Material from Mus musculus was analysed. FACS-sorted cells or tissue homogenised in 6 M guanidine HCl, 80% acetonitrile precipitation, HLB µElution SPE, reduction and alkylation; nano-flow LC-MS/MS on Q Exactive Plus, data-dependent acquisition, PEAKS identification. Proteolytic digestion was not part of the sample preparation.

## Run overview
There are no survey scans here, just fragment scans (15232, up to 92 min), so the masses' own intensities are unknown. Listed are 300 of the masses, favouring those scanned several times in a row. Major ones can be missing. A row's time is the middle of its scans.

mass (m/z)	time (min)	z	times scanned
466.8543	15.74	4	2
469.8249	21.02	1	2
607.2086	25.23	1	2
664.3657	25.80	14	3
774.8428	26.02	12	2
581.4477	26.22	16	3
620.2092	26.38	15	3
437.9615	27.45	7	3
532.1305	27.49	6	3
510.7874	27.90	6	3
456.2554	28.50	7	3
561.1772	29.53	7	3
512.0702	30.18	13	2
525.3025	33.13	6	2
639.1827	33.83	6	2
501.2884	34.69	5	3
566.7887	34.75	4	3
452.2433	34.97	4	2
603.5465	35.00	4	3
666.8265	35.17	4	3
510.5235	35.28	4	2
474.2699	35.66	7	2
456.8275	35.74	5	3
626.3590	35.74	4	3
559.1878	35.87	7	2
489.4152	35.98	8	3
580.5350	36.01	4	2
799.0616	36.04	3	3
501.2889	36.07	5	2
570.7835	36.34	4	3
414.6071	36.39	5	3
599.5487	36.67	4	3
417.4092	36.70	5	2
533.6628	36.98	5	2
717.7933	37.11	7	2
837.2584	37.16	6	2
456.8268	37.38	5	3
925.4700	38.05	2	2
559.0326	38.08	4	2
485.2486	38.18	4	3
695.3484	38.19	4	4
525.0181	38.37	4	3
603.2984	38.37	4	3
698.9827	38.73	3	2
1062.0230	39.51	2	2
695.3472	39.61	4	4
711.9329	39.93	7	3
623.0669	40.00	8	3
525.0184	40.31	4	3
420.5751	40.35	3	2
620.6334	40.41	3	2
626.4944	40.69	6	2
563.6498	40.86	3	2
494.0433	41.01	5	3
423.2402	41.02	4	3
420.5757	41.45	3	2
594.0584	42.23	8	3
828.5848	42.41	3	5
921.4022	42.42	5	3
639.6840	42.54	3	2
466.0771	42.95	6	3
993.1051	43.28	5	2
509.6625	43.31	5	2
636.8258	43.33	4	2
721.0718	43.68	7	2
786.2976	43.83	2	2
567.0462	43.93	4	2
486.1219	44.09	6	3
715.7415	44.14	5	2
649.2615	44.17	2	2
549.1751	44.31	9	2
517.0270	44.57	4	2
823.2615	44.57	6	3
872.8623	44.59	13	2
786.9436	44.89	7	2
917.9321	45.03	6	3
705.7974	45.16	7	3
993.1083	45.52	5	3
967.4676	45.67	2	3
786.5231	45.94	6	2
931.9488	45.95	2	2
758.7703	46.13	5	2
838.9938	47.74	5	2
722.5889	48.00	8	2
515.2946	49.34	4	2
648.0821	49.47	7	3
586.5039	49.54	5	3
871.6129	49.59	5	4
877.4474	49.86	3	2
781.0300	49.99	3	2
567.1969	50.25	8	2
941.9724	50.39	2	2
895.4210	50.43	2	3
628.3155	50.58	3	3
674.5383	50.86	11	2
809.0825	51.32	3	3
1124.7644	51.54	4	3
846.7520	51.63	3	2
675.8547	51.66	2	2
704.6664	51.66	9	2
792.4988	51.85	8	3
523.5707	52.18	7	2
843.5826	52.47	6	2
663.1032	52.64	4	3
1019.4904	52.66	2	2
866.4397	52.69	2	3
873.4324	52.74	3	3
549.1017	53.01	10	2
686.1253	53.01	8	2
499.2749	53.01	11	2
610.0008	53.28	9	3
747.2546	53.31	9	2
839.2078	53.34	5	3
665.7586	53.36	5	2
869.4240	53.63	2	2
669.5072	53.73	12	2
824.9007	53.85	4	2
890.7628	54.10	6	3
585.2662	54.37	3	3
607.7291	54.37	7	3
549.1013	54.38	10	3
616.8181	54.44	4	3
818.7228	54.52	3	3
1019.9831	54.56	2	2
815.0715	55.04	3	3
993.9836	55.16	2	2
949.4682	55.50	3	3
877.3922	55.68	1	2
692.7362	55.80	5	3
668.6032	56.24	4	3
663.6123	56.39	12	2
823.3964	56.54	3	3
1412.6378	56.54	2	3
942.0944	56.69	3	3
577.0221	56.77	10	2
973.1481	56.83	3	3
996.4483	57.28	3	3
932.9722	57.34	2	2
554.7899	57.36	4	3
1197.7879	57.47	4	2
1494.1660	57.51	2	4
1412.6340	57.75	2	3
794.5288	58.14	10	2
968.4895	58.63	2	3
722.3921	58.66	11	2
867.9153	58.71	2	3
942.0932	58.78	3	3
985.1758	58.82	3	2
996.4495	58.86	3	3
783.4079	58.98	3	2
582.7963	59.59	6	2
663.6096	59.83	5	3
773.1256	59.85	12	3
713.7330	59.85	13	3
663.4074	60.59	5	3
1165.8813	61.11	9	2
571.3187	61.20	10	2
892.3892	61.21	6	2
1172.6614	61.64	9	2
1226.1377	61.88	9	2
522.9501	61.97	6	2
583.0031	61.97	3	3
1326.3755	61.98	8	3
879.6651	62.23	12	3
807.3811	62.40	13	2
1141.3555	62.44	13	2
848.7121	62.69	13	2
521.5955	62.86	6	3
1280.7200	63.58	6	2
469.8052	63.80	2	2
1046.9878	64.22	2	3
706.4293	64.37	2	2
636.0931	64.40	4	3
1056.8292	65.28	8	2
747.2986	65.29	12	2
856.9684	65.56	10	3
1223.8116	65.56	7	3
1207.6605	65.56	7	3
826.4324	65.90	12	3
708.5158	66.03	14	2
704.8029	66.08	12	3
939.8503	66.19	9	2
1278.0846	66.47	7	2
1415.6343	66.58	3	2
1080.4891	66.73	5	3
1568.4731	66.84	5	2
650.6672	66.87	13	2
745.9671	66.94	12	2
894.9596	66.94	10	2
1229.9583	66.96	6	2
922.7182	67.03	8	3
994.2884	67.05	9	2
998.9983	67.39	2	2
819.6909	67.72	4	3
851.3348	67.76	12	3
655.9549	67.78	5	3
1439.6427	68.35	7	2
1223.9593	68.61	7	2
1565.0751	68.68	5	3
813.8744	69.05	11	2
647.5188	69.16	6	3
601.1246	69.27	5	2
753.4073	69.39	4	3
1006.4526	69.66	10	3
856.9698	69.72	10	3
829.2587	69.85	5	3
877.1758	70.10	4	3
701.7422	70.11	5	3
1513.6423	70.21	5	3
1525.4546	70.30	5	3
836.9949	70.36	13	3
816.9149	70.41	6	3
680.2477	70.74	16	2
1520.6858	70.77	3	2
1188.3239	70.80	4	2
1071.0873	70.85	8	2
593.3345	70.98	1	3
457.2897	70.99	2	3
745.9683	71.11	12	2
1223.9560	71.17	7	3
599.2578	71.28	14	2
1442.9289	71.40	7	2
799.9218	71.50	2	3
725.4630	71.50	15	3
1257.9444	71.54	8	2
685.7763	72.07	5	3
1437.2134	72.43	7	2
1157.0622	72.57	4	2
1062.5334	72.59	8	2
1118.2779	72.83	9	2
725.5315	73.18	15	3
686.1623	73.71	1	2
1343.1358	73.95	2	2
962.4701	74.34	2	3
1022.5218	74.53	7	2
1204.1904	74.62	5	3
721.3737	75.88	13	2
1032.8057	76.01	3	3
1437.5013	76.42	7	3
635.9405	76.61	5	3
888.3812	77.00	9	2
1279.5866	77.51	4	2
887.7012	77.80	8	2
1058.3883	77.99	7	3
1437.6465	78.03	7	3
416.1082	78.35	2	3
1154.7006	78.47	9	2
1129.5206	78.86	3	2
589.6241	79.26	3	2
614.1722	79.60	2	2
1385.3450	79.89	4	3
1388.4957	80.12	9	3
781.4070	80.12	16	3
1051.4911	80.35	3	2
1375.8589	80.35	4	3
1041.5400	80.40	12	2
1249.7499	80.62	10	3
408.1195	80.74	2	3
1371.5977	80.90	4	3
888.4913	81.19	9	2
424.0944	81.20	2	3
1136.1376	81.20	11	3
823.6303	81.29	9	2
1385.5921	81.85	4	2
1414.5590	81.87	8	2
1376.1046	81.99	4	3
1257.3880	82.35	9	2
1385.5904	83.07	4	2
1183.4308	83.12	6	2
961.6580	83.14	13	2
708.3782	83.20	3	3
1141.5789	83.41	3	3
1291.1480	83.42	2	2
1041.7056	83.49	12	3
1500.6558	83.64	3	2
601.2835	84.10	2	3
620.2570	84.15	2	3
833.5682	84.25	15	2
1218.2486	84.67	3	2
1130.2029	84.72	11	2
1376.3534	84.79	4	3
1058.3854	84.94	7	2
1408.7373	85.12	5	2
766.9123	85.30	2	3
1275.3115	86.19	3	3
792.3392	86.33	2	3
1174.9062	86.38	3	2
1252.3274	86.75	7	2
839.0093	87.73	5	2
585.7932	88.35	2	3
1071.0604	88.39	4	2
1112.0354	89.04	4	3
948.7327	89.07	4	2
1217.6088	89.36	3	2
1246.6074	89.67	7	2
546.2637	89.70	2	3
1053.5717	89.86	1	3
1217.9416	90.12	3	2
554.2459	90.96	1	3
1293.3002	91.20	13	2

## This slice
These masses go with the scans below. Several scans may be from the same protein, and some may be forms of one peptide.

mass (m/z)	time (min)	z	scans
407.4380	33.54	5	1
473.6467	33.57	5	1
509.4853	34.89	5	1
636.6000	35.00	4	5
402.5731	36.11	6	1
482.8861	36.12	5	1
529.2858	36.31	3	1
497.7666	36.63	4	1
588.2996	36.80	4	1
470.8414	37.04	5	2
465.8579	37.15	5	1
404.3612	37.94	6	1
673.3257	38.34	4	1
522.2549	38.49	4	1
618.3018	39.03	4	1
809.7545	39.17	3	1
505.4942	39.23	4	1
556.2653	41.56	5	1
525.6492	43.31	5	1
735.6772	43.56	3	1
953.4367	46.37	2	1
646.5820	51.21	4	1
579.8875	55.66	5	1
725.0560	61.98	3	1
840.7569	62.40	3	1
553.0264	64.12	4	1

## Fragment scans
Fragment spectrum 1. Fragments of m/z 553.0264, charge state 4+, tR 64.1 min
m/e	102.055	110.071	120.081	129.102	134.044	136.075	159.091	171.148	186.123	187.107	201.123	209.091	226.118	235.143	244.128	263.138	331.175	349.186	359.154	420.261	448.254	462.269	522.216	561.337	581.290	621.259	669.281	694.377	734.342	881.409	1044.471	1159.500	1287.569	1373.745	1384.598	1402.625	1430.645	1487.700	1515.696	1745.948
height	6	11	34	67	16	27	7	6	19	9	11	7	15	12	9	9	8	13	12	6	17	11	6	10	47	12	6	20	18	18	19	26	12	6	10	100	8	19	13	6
Assigned peaks: F immonium (120.081) | y1 (134.044) | Y immonium (136.075) | internal-GK (186.123) | b2-H2O (226.118) | internal-YV-CO (235.143) | b2 (244.128) | internal-YV (263.138) | internal-GKY (349.186) | b3 (359.154) | internal-GKYV (448.254) | internal-LGKY (462.269) | b4 (522.216) | y5 (581.290) | b5 (669.281) | y6 (694.377) | b11-H2O (1384.598) | b11 (1402.625) | a12 (1487.700) | b12 (1515.696)
Matches:
  DKDYFLFRDSDILGKYVD	0.90
From: 10 kDa heat shock protein, mitochondrial (Hspe1, Q64433)

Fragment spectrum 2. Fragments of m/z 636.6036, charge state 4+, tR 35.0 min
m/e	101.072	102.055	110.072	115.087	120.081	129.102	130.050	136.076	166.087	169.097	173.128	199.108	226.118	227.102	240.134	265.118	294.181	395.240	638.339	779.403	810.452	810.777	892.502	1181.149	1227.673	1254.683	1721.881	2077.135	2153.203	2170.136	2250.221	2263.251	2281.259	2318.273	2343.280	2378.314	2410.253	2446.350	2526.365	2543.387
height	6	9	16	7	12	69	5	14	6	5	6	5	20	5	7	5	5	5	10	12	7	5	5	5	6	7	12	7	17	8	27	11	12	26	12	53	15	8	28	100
Assigned peaks: Q immonium (101.072) | E immonium (102.055) | F immonium (120.081) | y1 (166.087) | b2 (226.118) | y2 (294.181) | b20-NH3²⁺ (1181.149) | y14 (1721.881) | y17 (2077.135) | b19 (2250.221) | y19 (2318.273) | b20 (2378.314) | y20 (2446.350) | p (2543.387)
Matches:
  PQIQKVKSQEREQIKSLNDKF	0.90
From: Keratin, type II cytoskeletal 1 (Krt1, P04104) (or a close relative)

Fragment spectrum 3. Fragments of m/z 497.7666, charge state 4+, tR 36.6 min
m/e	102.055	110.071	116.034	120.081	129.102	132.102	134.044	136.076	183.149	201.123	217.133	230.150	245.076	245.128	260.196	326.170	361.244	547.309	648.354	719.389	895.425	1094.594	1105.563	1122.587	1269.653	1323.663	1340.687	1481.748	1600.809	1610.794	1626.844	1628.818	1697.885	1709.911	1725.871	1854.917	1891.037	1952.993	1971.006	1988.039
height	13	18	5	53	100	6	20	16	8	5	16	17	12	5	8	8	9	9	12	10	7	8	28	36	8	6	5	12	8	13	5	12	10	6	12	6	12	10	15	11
Assigned peaks: E immonium (102.055) | H immonium (110.071) | F immonium (120.081) | y1 (132.102) | internal-TK (230.150) | y2 (260.196) | b3-NH3 (326.170) | y3 (361.244) | y5 (547.309) | y6 (648.354) | y7 (719.389) | a10 (1094.594) | b10-NH3 (1105.563) | b10 (1122.587) | b11 (1269.653) | b12-NH3 (1323.663) | b12 (1340.687) | b14-NH3 (1481.748) | y15-NH3 (1628.818) | p (1988.039)
Matches:
  KVDITKNGEHFATGETKL	0.90
From: BPI fold containing family B, member 9B (Bpifb9b, A2AJD1)

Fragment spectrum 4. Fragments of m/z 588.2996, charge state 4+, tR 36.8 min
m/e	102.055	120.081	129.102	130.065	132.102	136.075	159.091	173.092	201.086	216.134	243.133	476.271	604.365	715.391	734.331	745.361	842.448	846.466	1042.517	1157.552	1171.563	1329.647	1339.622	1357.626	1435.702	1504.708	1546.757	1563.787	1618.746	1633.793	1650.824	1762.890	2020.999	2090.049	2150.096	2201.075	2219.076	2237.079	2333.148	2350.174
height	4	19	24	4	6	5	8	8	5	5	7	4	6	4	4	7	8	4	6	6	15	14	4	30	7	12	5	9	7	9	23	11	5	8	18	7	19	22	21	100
Assigned peaks: E immonium (102.055) | F immonium (120.081) | y1 (132.102) | W immonium (159.091) | a2 (173.092) | b2 (201.086) | internal-KS (216.134) | y2-H2O (243.133) | y4 (476.271) | y5 (604.365) | y6-NH3 (715.391) | b7 (842.448) | y7 (846.466) | b9 (1042.517) | b10 (1171.563) | b11-H2O (1339.622) | b12 (1504.708) | b13 (1618.746) | b17 (2090.049) | y17 (2150.096) | b18-H2O (2201.075) | b18 (2219.076) | p (2350.174)
Matches:
  AEKNRKDAEEWFNQKSKEL	0.99
From: Keratin, type I cytoskeletal 10 (Krt10, P02535) (or a close relative)

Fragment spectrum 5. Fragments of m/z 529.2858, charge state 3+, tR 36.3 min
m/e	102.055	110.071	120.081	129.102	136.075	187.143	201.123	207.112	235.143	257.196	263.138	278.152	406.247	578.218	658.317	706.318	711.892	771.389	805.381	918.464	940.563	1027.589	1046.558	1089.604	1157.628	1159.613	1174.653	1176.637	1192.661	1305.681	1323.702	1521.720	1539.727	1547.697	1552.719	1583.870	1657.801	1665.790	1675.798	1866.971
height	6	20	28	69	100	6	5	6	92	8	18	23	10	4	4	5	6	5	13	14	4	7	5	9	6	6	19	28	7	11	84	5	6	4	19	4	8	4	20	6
Assigned peaks: F immonium (120.081) | Y immonium (136.075) | a2 (235.143) | internal-KK (257.196) | b2 (263.138) | y2 (278.152) | y3 (406.247) | y12²⁺ (711.892) | y9 (1089.604) | y10-NH3 (1159.613) | y10 (1176.637) | y11 (1323.702)
Matches:
  YVFSNNDKVIKKM	0.98
From: Aldehyde dehydrogenase, dimeric NADP-preferring (Aldh3a1, P47739)

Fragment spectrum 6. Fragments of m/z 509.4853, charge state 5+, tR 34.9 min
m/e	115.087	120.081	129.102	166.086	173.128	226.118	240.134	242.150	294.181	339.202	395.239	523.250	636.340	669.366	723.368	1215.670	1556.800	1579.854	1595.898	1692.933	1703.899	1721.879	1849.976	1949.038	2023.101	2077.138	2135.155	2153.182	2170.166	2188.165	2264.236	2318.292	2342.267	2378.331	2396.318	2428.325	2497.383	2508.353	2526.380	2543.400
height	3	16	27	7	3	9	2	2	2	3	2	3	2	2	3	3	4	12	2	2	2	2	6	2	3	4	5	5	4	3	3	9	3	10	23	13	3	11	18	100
Same neutral mass as scan 2, in a different charge state and at about the same time. The peaks in common include scan 2's b2, b20, y1, y2, y14, y17 and y19.
Assigned peaks: F immonium (120.081) | y1 (166.086) | b2 (226.118) | y2 (294.181) | b3 (339.202) | y4 (523.250) | y5 (636.340) | y6 (723.368) | b13 (1579.854) | b14 (1692.933) | y14 (1721.879) | y15 (1849.976) | y16 (1949.038) | y17 (2077.138) | y18-NH3 (2188.165) | y19 (2318.292) | b20 (2378.331) | y20-H2O (2428.325) | p (2543.400)
Matches:
  PQIQKVKSQEREQIKSLNDKF	0.99
From: Keratin, type II cytoskeletal 1 (Krt1, P04104) (or a close relative)

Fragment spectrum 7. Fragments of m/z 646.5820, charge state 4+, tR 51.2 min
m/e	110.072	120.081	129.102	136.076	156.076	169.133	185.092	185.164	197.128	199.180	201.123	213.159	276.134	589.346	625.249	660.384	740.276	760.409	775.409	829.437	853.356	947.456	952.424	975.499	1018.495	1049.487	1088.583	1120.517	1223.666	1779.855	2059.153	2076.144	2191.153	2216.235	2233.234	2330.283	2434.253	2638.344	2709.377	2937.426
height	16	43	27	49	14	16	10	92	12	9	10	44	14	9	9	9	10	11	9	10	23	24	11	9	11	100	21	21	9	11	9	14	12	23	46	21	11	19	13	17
Assigned peaks: H immonium (110.072) | Y immonium (136.076) | y1 (156.076) | internal-PV-CO (169.133) | a2 (185.164) | internal-PV (197.128) | internal-IS (201.123) | b2 (213.159) | y5 (625.249) | y6 (740.276) | y7 (853.356) | y18²⁺ (947.456) | y8 (952.424) | y9 (1049.487) | y10 (1120.517)
Matches:
  VIILNHPGQISAGYAPVLDC[Carbamidomethyl]HTAH	0.90
From: Elongation factor 1-alpha 1 (Eef1a1, P10126)

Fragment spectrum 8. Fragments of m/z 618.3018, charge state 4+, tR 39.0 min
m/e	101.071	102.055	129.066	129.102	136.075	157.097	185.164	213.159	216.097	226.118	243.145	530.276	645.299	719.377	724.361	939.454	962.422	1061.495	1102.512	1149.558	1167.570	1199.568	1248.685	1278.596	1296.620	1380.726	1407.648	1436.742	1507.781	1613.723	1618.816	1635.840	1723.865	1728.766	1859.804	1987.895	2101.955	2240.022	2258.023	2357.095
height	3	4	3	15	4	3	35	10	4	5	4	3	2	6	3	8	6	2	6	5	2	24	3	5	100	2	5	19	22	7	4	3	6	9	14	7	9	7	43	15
Assigned peaks: Q immonium (101.071) | E immonium (102.055) | internal-VG-CO (129.102) | Y immonium (136.075) | internal-VG (157.097) | a2 (185.164) | b2 (213.159) | internal-SQ (216.097) | internal-NK (243.145) | y5 (724.361) | y7 (939.454) | y8 (1102.512) | y9 (1199.568) | y10-H2O (1278.596) | y10 (1296.620) | y11-H2O (1407.648) | y13 (1613.723) | y14 (1728.766) | y15 (1859.804) | y16 (1987.895) | y17 (2101.955) | y19-H2O (2240.022) | y19 (2258.023) | y20 (2357.095)
Matches:
  IVGVNKMDSTEPPYSQKRYEE	0.99
From: Elongation factor 1-alpha 1 (Eef1a1, P10126)

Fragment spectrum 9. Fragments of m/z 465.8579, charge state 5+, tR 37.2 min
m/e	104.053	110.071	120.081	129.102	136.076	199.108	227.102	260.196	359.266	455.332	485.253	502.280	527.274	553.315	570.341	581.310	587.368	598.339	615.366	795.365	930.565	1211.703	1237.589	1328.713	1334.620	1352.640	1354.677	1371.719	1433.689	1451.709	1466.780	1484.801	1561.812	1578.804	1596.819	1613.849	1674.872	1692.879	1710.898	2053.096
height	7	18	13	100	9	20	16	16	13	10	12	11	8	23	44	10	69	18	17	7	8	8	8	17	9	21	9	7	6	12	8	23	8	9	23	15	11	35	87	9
Assigned peaks: M immonium (104.053) | H immonium (110.071) | b2²⁺ (129.102) | internal-PE-CO (199.108) | internal-PE (227.102) | y2 (260.196) | y3 (359.266) | b4-NH3 (485.253) | b4 (502.280) | a5 (587.368) | b5-NH3 (598.339) | b5 (615.366) | y12 (1328.713) | y14-H2O (1466.780) | y14 (1484.801) | y15-NH3 (1596.819) | y15 (1613.849) | y16-H2O (1692.879) | y16 (1710.898)
Matches:
  KKMNIPEGVSSHTLKNSDVKL	0.90
From: BPI fold containing family B, member 9B (Bpifb9b, A2AJD1)

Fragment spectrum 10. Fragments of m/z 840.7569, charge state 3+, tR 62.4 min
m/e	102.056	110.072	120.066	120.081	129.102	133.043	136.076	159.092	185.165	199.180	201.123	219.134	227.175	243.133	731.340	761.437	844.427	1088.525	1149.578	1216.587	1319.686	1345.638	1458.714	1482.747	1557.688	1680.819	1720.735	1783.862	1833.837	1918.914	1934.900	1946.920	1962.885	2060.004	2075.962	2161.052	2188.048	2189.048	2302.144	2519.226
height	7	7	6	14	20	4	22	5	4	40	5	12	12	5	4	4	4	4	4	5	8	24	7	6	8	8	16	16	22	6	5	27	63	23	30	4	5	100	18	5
Assigned peaks: y1-H2O (102.056) | H immonium (110.072) | y1 (120.066) | C(cam) immonium (133.043) | Y immonium (136.076) | a2 (199.180) | y2-H2O (201.123) | y2 (219.134) | b2 (227.175) | internal-LE (243.133) | b7 (731.340) | b8 (844.427) | b16 (1783.862) | b17 (1946.920) | b18 (2060.004) | a19 (2161.052) | b19 (2189.048) | b20 (2302.144)
Matches:
  IIGGTEC[Carbamidomethyl]IPHSRPYMAYLEIVT	0.90
From: Chymase (Cma1, P21844)

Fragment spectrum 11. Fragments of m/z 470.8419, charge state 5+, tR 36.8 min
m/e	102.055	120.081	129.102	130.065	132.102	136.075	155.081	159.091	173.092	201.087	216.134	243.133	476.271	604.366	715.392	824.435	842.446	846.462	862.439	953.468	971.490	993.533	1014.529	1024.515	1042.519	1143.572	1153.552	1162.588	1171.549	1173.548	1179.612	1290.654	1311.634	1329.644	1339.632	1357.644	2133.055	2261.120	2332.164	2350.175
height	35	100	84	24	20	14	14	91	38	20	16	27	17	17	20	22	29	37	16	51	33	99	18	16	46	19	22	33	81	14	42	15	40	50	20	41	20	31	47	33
Same neutral mass as scan 4, at another charge and at about the same time. The peaks in common include scan 4's b2, b7, b9, y1, y4, y5 and y7.
Assigned peaks: E immonium (102.055) | F immonium (120.081) | y1 (132.102) | W immonium (159.091) | a2 (173.092) | b2 (201.087) | internal-KS (216.134) | y2-H2O (243.133) | y4 (476.271) | y5 (604.366) | y6-NH3 (715.392) | b7-H2O (824.435) | b7 (842.446) | y7 (846.462) | y8 (993.533) | a9 (1014.529) | b9-H2O (1024.515) | b9 (1042.519) | b10-H2O (1153.552) | y9-NH3 (1162.588) | y9 (1179.612) | y10-H2O (1290.654) | a11 (1329.644) | b11-H2O (1339.632) | b11 (1357.644) | y17-NH3 (2133.055) | y18-H2O (2261.120) | p (2350.175)
Matches:
  AEKNRKDAEEWFNQKSKEL	0.98
From: Keratin, type I cytoskeletal 10 (Krt10, P02535) (or a close relative)

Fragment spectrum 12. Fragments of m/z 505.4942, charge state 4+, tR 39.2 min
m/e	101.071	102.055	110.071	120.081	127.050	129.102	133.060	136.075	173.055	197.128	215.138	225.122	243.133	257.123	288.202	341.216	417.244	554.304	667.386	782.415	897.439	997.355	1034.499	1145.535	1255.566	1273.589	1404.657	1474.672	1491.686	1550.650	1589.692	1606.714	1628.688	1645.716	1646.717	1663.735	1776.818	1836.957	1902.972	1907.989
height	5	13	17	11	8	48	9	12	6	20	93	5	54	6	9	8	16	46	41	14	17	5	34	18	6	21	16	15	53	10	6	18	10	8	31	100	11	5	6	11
Assigned peaks: Q immonium (101.071) | E immonium (102.055) | H immonium (110.071) | internal-GD (173.055) | a2 (215.138) | b2-H2O (225.122) | b2 (243.133) | internal-QQ (257.123) | y2 (288.202) | y3 (417.244) | y4 (554.304) | y5 (667.386) | y6 (782.415) | y7 (897.439) | y8 (1034.499) | y9-NH3 (1145.535) | y10-NH3 (1273.589) | y11 (1404.657) | y12-NH3 (1474.672) | y12 (1491.686) | y13-NH3 (1589.692) | y13 (1606.714) | y14-H2O (1645.716) | y14-NH3 (1646.717) | y14 (1663.735) | y15 (1776.818)
Matches:
  LEIGDSNQQHDDIHERL	0.99
From: RIKEN cDNA 5430401F13 gene (5430401F13Rik, E9Q328)

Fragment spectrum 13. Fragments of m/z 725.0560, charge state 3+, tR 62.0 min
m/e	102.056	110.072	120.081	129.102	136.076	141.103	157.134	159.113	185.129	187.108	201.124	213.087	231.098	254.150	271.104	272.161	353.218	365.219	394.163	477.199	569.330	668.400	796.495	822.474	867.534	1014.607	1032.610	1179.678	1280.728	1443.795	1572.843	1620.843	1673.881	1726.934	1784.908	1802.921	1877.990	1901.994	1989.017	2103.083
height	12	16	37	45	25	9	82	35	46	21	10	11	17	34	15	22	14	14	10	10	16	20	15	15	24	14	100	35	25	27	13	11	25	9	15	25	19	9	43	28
Assigned peaks: E immonium (102.056) | F immonium (120.081) | Y immonium (136.076) | a2 (157.134) | internal-SV-CO (159.113) | b2 (185.129) | internal-SV (187.108) | internal-LS (201.124) | internal-ET-H2O (213.087) | internal-ET (231.098) | b3-H2O (254.150) | b3 (272.161) | b4-H2O (353.218) | y3 (365.219) | internal-TEY (394.163) | internal-PLTEK (569.330) | internal-PLTEKV (668.400) | y7 (822.474) | y9-H2O (1014.607) | y9 (1032.610) | y10 (1179.678) | y11 (1280.728) | y12 (1443.795) | y13 (1572.843) | y14 (1673.881) | y15-H2O (1784.908) | y15 (1802.921) | y16 (1901.994) | y17 (1989.017)
Matches:
  ALSVETEYTFPLTEKVKAF	0.99
From: Large ribosomal subunit protein uL10 (Rplp0, P14869)

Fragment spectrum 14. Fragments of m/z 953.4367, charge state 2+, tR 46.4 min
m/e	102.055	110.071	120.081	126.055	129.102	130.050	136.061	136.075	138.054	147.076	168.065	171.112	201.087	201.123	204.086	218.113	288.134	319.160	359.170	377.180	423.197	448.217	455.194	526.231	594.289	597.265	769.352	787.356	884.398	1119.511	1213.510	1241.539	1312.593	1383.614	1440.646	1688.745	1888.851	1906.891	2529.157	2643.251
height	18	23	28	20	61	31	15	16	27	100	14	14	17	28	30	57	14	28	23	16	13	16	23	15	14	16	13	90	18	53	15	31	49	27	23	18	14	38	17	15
Assigned peaks: E immonium (102.055) | F immonium (120.081) | y1-NH3 (130.050) | y1 (147.076) | b2 (171.112) | y2-NH3 (201.087) | y2 (218.113) | y3 (319.160) | internal-AGFT (377.180) | y4-H2O (448.217) | internal-PPME (455.194) | internal-PPMEA (526.231) | y6 (594.289) | internal-PPMEAA (597.265) | b8-H2O (769.352) | b8 (787.356) | b9 (884.398) | y11 (1119.511) | b12 (1241.539) | b13 (1312.593) | b14 (1383.614) | b15 (1440.646) | b17 (1688.745)
Matches:
  VAGDSKNDPPMEAAGFTAQ	0.99
From: Elongation factor 1-alpha 1 (Eef1a1, P10126)

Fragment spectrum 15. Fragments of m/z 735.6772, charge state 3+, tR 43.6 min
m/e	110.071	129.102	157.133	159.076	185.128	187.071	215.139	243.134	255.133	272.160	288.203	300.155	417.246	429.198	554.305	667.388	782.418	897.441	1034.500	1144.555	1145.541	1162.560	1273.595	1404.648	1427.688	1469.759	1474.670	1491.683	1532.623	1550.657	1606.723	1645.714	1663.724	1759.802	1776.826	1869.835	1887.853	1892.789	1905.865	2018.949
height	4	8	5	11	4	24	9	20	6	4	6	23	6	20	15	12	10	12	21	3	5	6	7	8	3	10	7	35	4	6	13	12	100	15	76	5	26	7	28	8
Compared with scan 12, the neutral mass is about 186.06 Da heavier. Shared peaks include scan 12's y5, y6, y7, y8, y11, y12, y13 and y15. Moved by the same mass: scan 12's b2 to 429.198 (b4 here).
Assigned peaks: H immonium (110.071) | internal-AL-CO (157.133) | a2 (159.076) | internal-AL (185.128) | b2 (187.071) | internal-LE-CO (215.139) | internal-LE (243.134) | a3 (272.160) | y2 (288.203) | b3 (300.155) | y3 (417.246) | b4 (429.198) | y4 (554.305) | y5 (667.388) | y6 (782.418) | y7 (897.441) | y8 (1034.500) | y9-H2O (1144.555) | y9-NH3 (1145.541) | y9 (1162.560) | y10-NH3 (1273.595) | y11 (1404.648) | y12-NH3 (1474.670) | y12 (1491.683) | y13 (1606.723) | y15-NH3 (1759.802) | y15 (1776.826) | y16-H2O (1887.853) | y16 (1905.865) | y17 (2018.949)
Matches:
  DALEIGDSNQQHDDIHERL	0.99
From: RIKEN cDNA 5430401F13 gene (5430401F13Rik, E9Q328)

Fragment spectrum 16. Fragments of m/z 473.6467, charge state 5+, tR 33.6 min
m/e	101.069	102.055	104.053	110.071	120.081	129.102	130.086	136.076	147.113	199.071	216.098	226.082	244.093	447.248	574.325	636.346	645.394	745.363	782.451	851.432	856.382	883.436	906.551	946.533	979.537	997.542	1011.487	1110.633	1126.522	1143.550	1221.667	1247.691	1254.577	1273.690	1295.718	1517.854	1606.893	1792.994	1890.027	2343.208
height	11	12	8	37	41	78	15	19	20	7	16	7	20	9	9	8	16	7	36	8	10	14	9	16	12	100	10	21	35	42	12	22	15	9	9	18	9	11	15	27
Assigned peaks: E immonium (102.055) | H immonium (110.071) | F immonium (120.081) | y1-H2O (129.102) | y1-NH3 (130.086) | y1 (147.113) | a2 (216.098) | b2-H2O (226.082) | b2 (244.093) | y8-NH3²⁺ (447.248) | y6 (645.394) | y7 (782.451) | b7 (883.436) | y9-H2O (979.537) | y9 (997.542) | b8 (1011.487) | y10 (1110.633) | b9 (1126.522) | y11-NH3 (1221.667) | b10 (1254.577)
Matches:
  NEIKNHFQDQISQHGKEAIK	0.90
From: RIKEN cDNA 5430401F13 gene (5430401F13Rik, E9Q328)

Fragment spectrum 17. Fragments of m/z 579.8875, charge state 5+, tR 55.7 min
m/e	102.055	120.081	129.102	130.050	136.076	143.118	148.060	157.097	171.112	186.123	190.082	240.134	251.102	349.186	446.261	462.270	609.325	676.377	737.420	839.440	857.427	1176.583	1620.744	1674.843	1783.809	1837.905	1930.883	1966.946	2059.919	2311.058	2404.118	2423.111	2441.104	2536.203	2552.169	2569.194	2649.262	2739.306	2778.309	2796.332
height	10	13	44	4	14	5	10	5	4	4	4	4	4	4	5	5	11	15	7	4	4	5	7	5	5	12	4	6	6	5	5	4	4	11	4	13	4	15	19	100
Assigned peaks: E immonium (102.055) | F immonium (120.081) | a2 (129.102) | y1-H2O (130.050) | Y immonium (136.076) | internal-GI-CO (143.118) | y1 (148.060) | b2 (157.097) | internal-GI (171.112) | a3 (186.123) | internal-KYG (349.186) | y4 (446.261) | internal-YGKI (462.270) | y5 (609.325) | y6 (737.420) | y9 (1176.583) | y13 (1674.843) | y14 (1837.905) | y15 (1966.946) | y19-H2O (2423.111) | y19 (2441.104) | y20-NH3 (2552.169) | y20 (2569.194) | y22 (2739.306) | y23-H2O (2778.309) | y23 (2796.332)
Matches:
  VGGIKEDTEEYNLRDYFEKYGKIE	0.99
From: Heterogeneous nuclear ribonucleoprotein A3 (Hnrnpa3, Q8BG05)

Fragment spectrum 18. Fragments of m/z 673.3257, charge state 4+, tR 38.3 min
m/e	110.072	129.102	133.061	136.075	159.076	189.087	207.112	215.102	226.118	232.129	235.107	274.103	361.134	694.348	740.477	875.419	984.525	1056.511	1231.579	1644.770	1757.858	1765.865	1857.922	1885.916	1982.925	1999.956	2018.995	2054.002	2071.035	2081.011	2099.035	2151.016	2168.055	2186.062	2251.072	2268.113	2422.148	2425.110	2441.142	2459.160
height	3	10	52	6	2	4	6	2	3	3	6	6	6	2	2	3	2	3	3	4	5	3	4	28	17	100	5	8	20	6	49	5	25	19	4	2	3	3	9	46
Assigned peaks: H immonium (110.072) | y1 (133.061) | Y immonium (136.075) | internal-TG (159.076) | internal-ST (189.087) | a2 (207.112) | y2-NH3 (215.102) | y2 (232.129) | b2 (235.107) | internal-TGD (274.103) | internal-STGD (361.134) | b8 (984.525) | b13 (1644.770) | b14 (1757.858) | a15 (1857.922) | b15 (1885.916) | b16-NH3 (1982.925) | b16 (1999.956) | a17 (2071.035) | b17-H2O (2081.011) | b17 (2099.035) | b18-H2O (2168.055) | b18 (2186.062) | b21-H2O (2441.142) | b21 (2459.160)
Matches:
  AYLKKNHEEEMRDLQNVSTGDVN	0.90
From: Keratin, type I cytoskeletal 10 (Krt10, P02535) (or a close relative)

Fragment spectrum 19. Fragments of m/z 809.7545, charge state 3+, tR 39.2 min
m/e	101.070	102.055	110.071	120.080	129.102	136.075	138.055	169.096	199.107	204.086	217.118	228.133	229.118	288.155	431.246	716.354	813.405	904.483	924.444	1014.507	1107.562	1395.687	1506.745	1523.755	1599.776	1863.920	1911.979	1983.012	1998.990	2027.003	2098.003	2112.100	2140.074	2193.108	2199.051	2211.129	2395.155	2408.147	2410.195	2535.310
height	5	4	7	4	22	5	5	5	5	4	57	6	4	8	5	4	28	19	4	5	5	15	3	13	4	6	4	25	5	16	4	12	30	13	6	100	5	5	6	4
Assigned peaks: Q immonium (101.070) | y1-H2O (102.055) | H immonium (110.071) | Y immonium (136.075) | internal-AP (169.096) | y2-H2O (199.107) | y2 (217.118) | b2 (229.118) | y3 (288.155) | b8-H2O²⁺ (431.246) | y8 (904.483) | b13 (1395.687) | b14-NH3 (1506.745) | b14 (1523.755) | b17 (1863.920) | b18 (2027.003) | y19 (2112.100) | b19 (2140.074) | b20-H2O (2193.108) | b20 (2211.129)
Matches:
  IDSKKVAHGGTWDQPSRYIAPT	0.90
From: Aldehyde dehydrogenase, dimeric NADP-preferring (Aldh3a1, P47739)

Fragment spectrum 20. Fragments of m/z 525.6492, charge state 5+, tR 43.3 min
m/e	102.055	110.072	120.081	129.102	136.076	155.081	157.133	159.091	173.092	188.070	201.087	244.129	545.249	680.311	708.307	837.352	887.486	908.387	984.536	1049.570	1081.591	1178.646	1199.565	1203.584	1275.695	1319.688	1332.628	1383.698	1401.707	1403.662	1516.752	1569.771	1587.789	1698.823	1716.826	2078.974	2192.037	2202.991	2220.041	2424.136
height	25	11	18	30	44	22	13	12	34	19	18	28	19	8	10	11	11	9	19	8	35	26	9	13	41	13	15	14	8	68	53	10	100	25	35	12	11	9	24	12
Assigned peaks: E immonium (102.055) | Y immonium (136.076) | W immonium (159.091) | a2 (173.092) | b2 (201.087) | internal-MREQ (545.249) | b7 (908.387) | y9 (1203.584) | y10 (1332.628) | y11 (1403.662) | y12 (1516.752) | y13-H2O (1569.771) | y13 (1587.789) | y14-H2O (1698.823) | y14 (1716.826) | y19 (2424.136)
Matches:
  AEMREQYEALAEKNRRDAEEW	0.90
From: Keratin, type I cytoskeletal 13 (Krt13, P08730) (or a close relative)

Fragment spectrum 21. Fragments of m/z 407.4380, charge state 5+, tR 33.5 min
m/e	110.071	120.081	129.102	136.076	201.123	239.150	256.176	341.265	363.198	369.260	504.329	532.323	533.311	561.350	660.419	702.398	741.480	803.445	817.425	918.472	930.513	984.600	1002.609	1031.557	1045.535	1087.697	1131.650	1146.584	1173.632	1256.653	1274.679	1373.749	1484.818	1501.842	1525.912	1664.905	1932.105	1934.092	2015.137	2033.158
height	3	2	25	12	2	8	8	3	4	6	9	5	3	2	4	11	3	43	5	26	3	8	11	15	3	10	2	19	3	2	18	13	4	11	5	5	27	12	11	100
Assigned peaks: b2-NH3²⁺ (120.081) | Y immonium (136.076) | internal-LS (201.123) | b2-NH3 (239.150) | b2 (256.176) | a3 (341.265) | y3 (363.198) | b3 (369.260) | a4 (504.329) | b4 (532.323) | internal-RIYK (561.350) | b5 (660.419) | b6-H2O (741.480) | y7 (803.445) | y8 (918.472) | b8-H2O (984.600) | b8 (1002.609) | y9 (1031.557) | y10 (1146.584) | y11 (1274.679) | y12 (1373.749) | y13-NH3 (1484.818) | y13 (1501.842) | y14 (1664.905) | y16 (1934.092) | p (2033.158)
Matches:
  VRIYKVKDLDNRGLSRT	0.99
From: Dolichyl-diphosphooligosaccharide--protein glycosyltransferase subunit STT3A (Stt3a, P46978)

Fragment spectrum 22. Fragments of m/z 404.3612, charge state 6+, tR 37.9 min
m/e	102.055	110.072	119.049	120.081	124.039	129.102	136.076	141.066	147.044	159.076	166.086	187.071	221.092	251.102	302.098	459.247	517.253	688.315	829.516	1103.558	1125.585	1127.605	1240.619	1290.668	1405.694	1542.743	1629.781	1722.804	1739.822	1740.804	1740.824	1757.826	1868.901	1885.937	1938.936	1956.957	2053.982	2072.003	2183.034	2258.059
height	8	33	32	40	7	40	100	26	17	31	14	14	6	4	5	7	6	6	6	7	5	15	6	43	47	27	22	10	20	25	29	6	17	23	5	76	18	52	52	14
Assigned peaks: E immonium (102.055) | H immonium (110.072) | F immonium (120.081) | Y immonium (136.076) | internal-GE-CO (159.076) | y1 (166.086) | internal-GE (187.071) | b2 (221.092) | internal-GED (302.098) | y3 (459.247) | y5 (688.315) | y9 (1127.605) | y10 (1290.668) | y11 (1405.694) | y12 (1542.743) | y13 (1629.781) | y14-H2O (1739.822) | y14-NH3 (1740.824) | y15-NH3 (1868.901) | y15 (1885.937) | y17-H2O (2053.982) | y17 (2072.003) | y18-H2O (2183.034) | y19 (2258.059)
Matches:
  YGEDAKQSHDYGRIINDRHF	0.99
From: Aldehyde dehydrogenase, dimeric NADP-preferring (Aldh3a1, P47739)

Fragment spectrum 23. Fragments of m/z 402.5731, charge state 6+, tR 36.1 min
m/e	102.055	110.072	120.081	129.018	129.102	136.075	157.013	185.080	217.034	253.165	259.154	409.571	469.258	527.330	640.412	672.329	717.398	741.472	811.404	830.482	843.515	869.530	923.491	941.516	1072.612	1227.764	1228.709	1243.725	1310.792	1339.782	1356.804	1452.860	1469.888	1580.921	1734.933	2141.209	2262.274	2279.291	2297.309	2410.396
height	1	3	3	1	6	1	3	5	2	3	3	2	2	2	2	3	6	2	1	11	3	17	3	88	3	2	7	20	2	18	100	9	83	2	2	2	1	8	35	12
Assigned peaks: E immonium (102.055) | b2-NH3 (253.165) | internal-KRLE (527.330) | y6 (830.482) | b8 (941.516) | y8 (1072.612) | y9 (1228.709) | y10-NH3 (1339.782) | y10 (1356.804) | y11-NH3 (1452.860) | y11 (1469.888) | b13 (1580.921) | y17 (2141.209) | b18-NH3 (2262.274) | b18 (2279.291) | y18 (2297.309) | p (2410.396)
Matches:
  IRTLREGDLKRLEKRREEL	0.90
From: Protein disulfide-isomerase A5 (Pdia5, Q921X9)

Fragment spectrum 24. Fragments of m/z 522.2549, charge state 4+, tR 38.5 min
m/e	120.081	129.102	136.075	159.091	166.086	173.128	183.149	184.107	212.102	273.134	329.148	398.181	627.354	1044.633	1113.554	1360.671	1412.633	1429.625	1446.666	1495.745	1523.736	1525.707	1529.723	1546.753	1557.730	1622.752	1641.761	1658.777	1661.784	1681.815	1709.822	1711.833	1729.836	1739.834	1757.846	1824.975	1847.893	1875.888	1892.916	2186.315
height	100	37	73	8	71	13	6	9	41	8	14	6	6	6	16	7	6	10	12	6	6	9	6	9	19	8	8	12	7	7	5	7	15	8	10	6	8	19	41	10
Assigned peaks: F immonium (120.081) | Y immonium (136.075) | W immonium (159.091) | y1 (166.086) | a2 (184.107) | b2 (212.102) | y2 (329.148) | b3 (398.181) | b13 (1429.625) | b14 (1557.730) | b15-NH3 (1641.761) | b15 (1658.777) | b16-H2O (1739.834) | b16 (1757.846)
Matches:
  PNWGGGKKC[Carbamidomethyl]GVC[Carbamidomethyl]QKTVYF	0.90
From: Cysteine and glycine-rich protein 1 (Csrp1, P97315)

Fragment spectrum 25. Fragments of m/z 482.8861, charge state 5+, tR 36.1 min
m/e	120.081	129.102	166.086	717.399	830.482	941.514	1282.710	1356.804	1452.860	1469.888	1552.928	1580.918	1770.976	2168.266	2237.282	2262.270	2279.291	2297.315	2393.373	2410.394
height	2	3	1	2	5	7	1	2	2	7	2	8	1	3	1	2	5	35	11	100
The same neutral mass as scan 23, in a different charge state and at about the same time. Recurring here: scan 23's b8, b13, b18, y6, y10, y11 and y18.
Assigned peaks: y6 (830.482) | b8 (941.514) | y10 (1356.804) | y11-NH3 (1452.860) | y11 (1469.888) | a13 (1552.928) | b13 (1580.918) | y14 (1770.976) | b18-NH3 (2262.270) | b18 (2279.291) | y18 (2297.315) | p (2410.394)
Matches:
  IRTLREGDLKRLEKRREEL	0.90
From: Protein disulfide-isomerase A5 (Pdia5, Q921X9)

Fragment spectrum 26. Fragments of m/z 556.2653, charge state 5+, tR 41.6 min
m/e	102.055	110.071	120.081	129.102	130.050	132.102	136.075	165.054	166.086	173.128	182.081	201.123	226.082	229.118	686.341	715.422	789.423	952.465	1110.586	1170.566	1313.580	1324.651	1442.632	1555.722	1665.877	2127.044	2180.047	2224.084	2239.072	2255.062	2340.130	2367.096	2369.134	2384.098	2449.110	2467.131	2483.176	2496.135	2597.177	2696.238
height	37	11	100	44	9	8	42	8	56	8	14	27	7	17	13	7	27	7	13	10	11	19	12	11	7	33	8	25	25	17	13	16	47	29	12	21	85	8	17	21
Assigned peaks: E immonium (102.055) | F immonium (120.081) | Y immonium (136.075) | y1 (166.086) | a2 (201.123) | b2 (229.118) | b11 (1442.632) | b12 (1555.722) | y18-H2O (2239.072) | b19 (2369.134) | b20 (2483.176)
Matches:
  VEEYRTKYEDEINKRTNAENEF	0.90
From: Keratin, type II cytoskeletal 1 (Krt1, P04104) (or a close relative)

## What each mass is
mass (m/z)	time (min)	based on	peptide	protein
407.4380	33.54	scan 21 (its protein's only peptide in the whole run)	VRIYKVKDLDNRGLSRT	Stt3a (rests on one peptide)
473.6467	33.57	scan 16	NEIKNHFQDQISQHGKEAIK	RIKEN cDNA 5430401F13 gene (E9Q328)
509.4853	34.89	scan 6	PQIQKVKSQEREQIKSLNDKF	Krt1 (or a close relative)
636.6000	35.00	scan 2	PQIQKVKSQEREQIKSLNDKF	Krt1 (or a close relative)
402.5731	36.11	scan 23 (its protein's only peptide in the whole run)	IRTLREGDLKRLEKRREEL	Pdia5 (rests on one peptide)
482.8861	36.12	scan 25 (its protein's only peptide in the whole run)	IRTLREGDLKRLEKRREEL	Pdia5 (rests on one peptide)
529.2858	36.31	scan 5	YVFSNNDKVIKKM	Aldh3a1
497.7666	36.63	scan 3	KVDITKNGEHFATGETKL	Bpifb9b
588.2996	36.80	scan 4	AEKNRKDAEEWFNQKSKEL	Krt10 (or a close relative)
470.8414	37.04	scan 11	AEKNRKDAEEWFNQKSKEL	Krt10 (or a close relative)
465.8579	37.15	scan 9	KKMNIPEGVSSHTLKNSDVKL	Bpifb9b
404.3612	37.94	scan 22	YGEDAKQSHDYGRIINDRHF	Aldh3a1
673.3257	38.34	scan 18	AYLKKNHEEEMRDLQNVSTGDVN	Krt10 (or a close relative)
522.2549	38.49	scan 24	PNWGGGKKC[Carbamidomethyl]GVC[Carbamidomethyl]QKTVYF	Csrp1
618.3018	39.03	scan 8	IVGVNKMDSTEPPYSQKRYEE	Eef1a1
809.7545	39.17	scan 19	IDSKKVAHGGTWDQPSRYIAPT	Aldh3a1
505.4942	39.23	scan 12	LEIGDSNQQHDDIHERL	RIKEN cDNA 5430401F13 gene (E9Q328)
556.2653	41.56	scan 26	VEEYRTKYEDEINKRTNAENEF	Krt1 (or a close relative)
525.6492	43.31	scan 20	AEMREQYEALAEKNRRDAEEW	Krt13 (or a close relative)
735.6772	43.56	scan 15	DALEIGDSNQQHDDIHERL	RIKEN cDNA 5430401F13 gene (E9Q328)
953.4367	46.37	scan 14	VAGDSKNDPPMEAAGFTAQ	Eef1a1
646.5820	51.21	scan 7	VIILNHPGQISAGYAPVLDC[Carbamidomethyl]HTAH	Eef1a1
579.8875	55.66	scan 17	VGGIKEDTEEYNLRDYFEKYGKIE	Hnrnpa3
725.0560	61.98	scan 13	ALSVETEYTFPLTEKVKAF	Rplp0
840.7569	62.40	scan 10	IIGGTEC[Carbamidomethyl]IPHSRPYMAYLEIVT	Cma1
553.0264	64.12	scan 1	DKDYFLFRDSDILGKYVD	Hspe1

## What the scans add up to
- Scans 2, 6 and 26: 2 peptides of Keratin, type II cytoskeletal 1 (Krt1, P04104). These scans cover residues 179-199 and 271-292 of its 637 residues.
- Scans 3 and 9: 2 peptides of BPI fold containing family B, member 9B (Bpifb9b, A2AJD1). These scans cover residues 489-506 and 561-581 of its 591 residues.
- Scans 4, 11 and 18: 2 peptides of Keratin, type I cytoskeletal 10 (Krt10, P02535). These scans cover residues 279-301 and 327-345 of its 570 residues.
- Scans 5, 19 and 22: 3 peptides of Aldehyde dehydrogenase, dimeric NADP-preferring (Aldh3a1, P47739). These scans cover residues 272-291, 298-319 and 365-377 of its 453 residues.
- Scans 7, 8 and 14: 3 peptides of Elongation factor 1-alpha 1 (Eef1a1, P10126). These scans cover residues 149-169 and 325-367 of its 462 residues.
- Scans 12, 15 and 16: 3 peptides of RIKEN cDNA 5430401F13 gene (5430401F13Rik, E9Q328). These scans cover residues 36-74 of its 175 residues.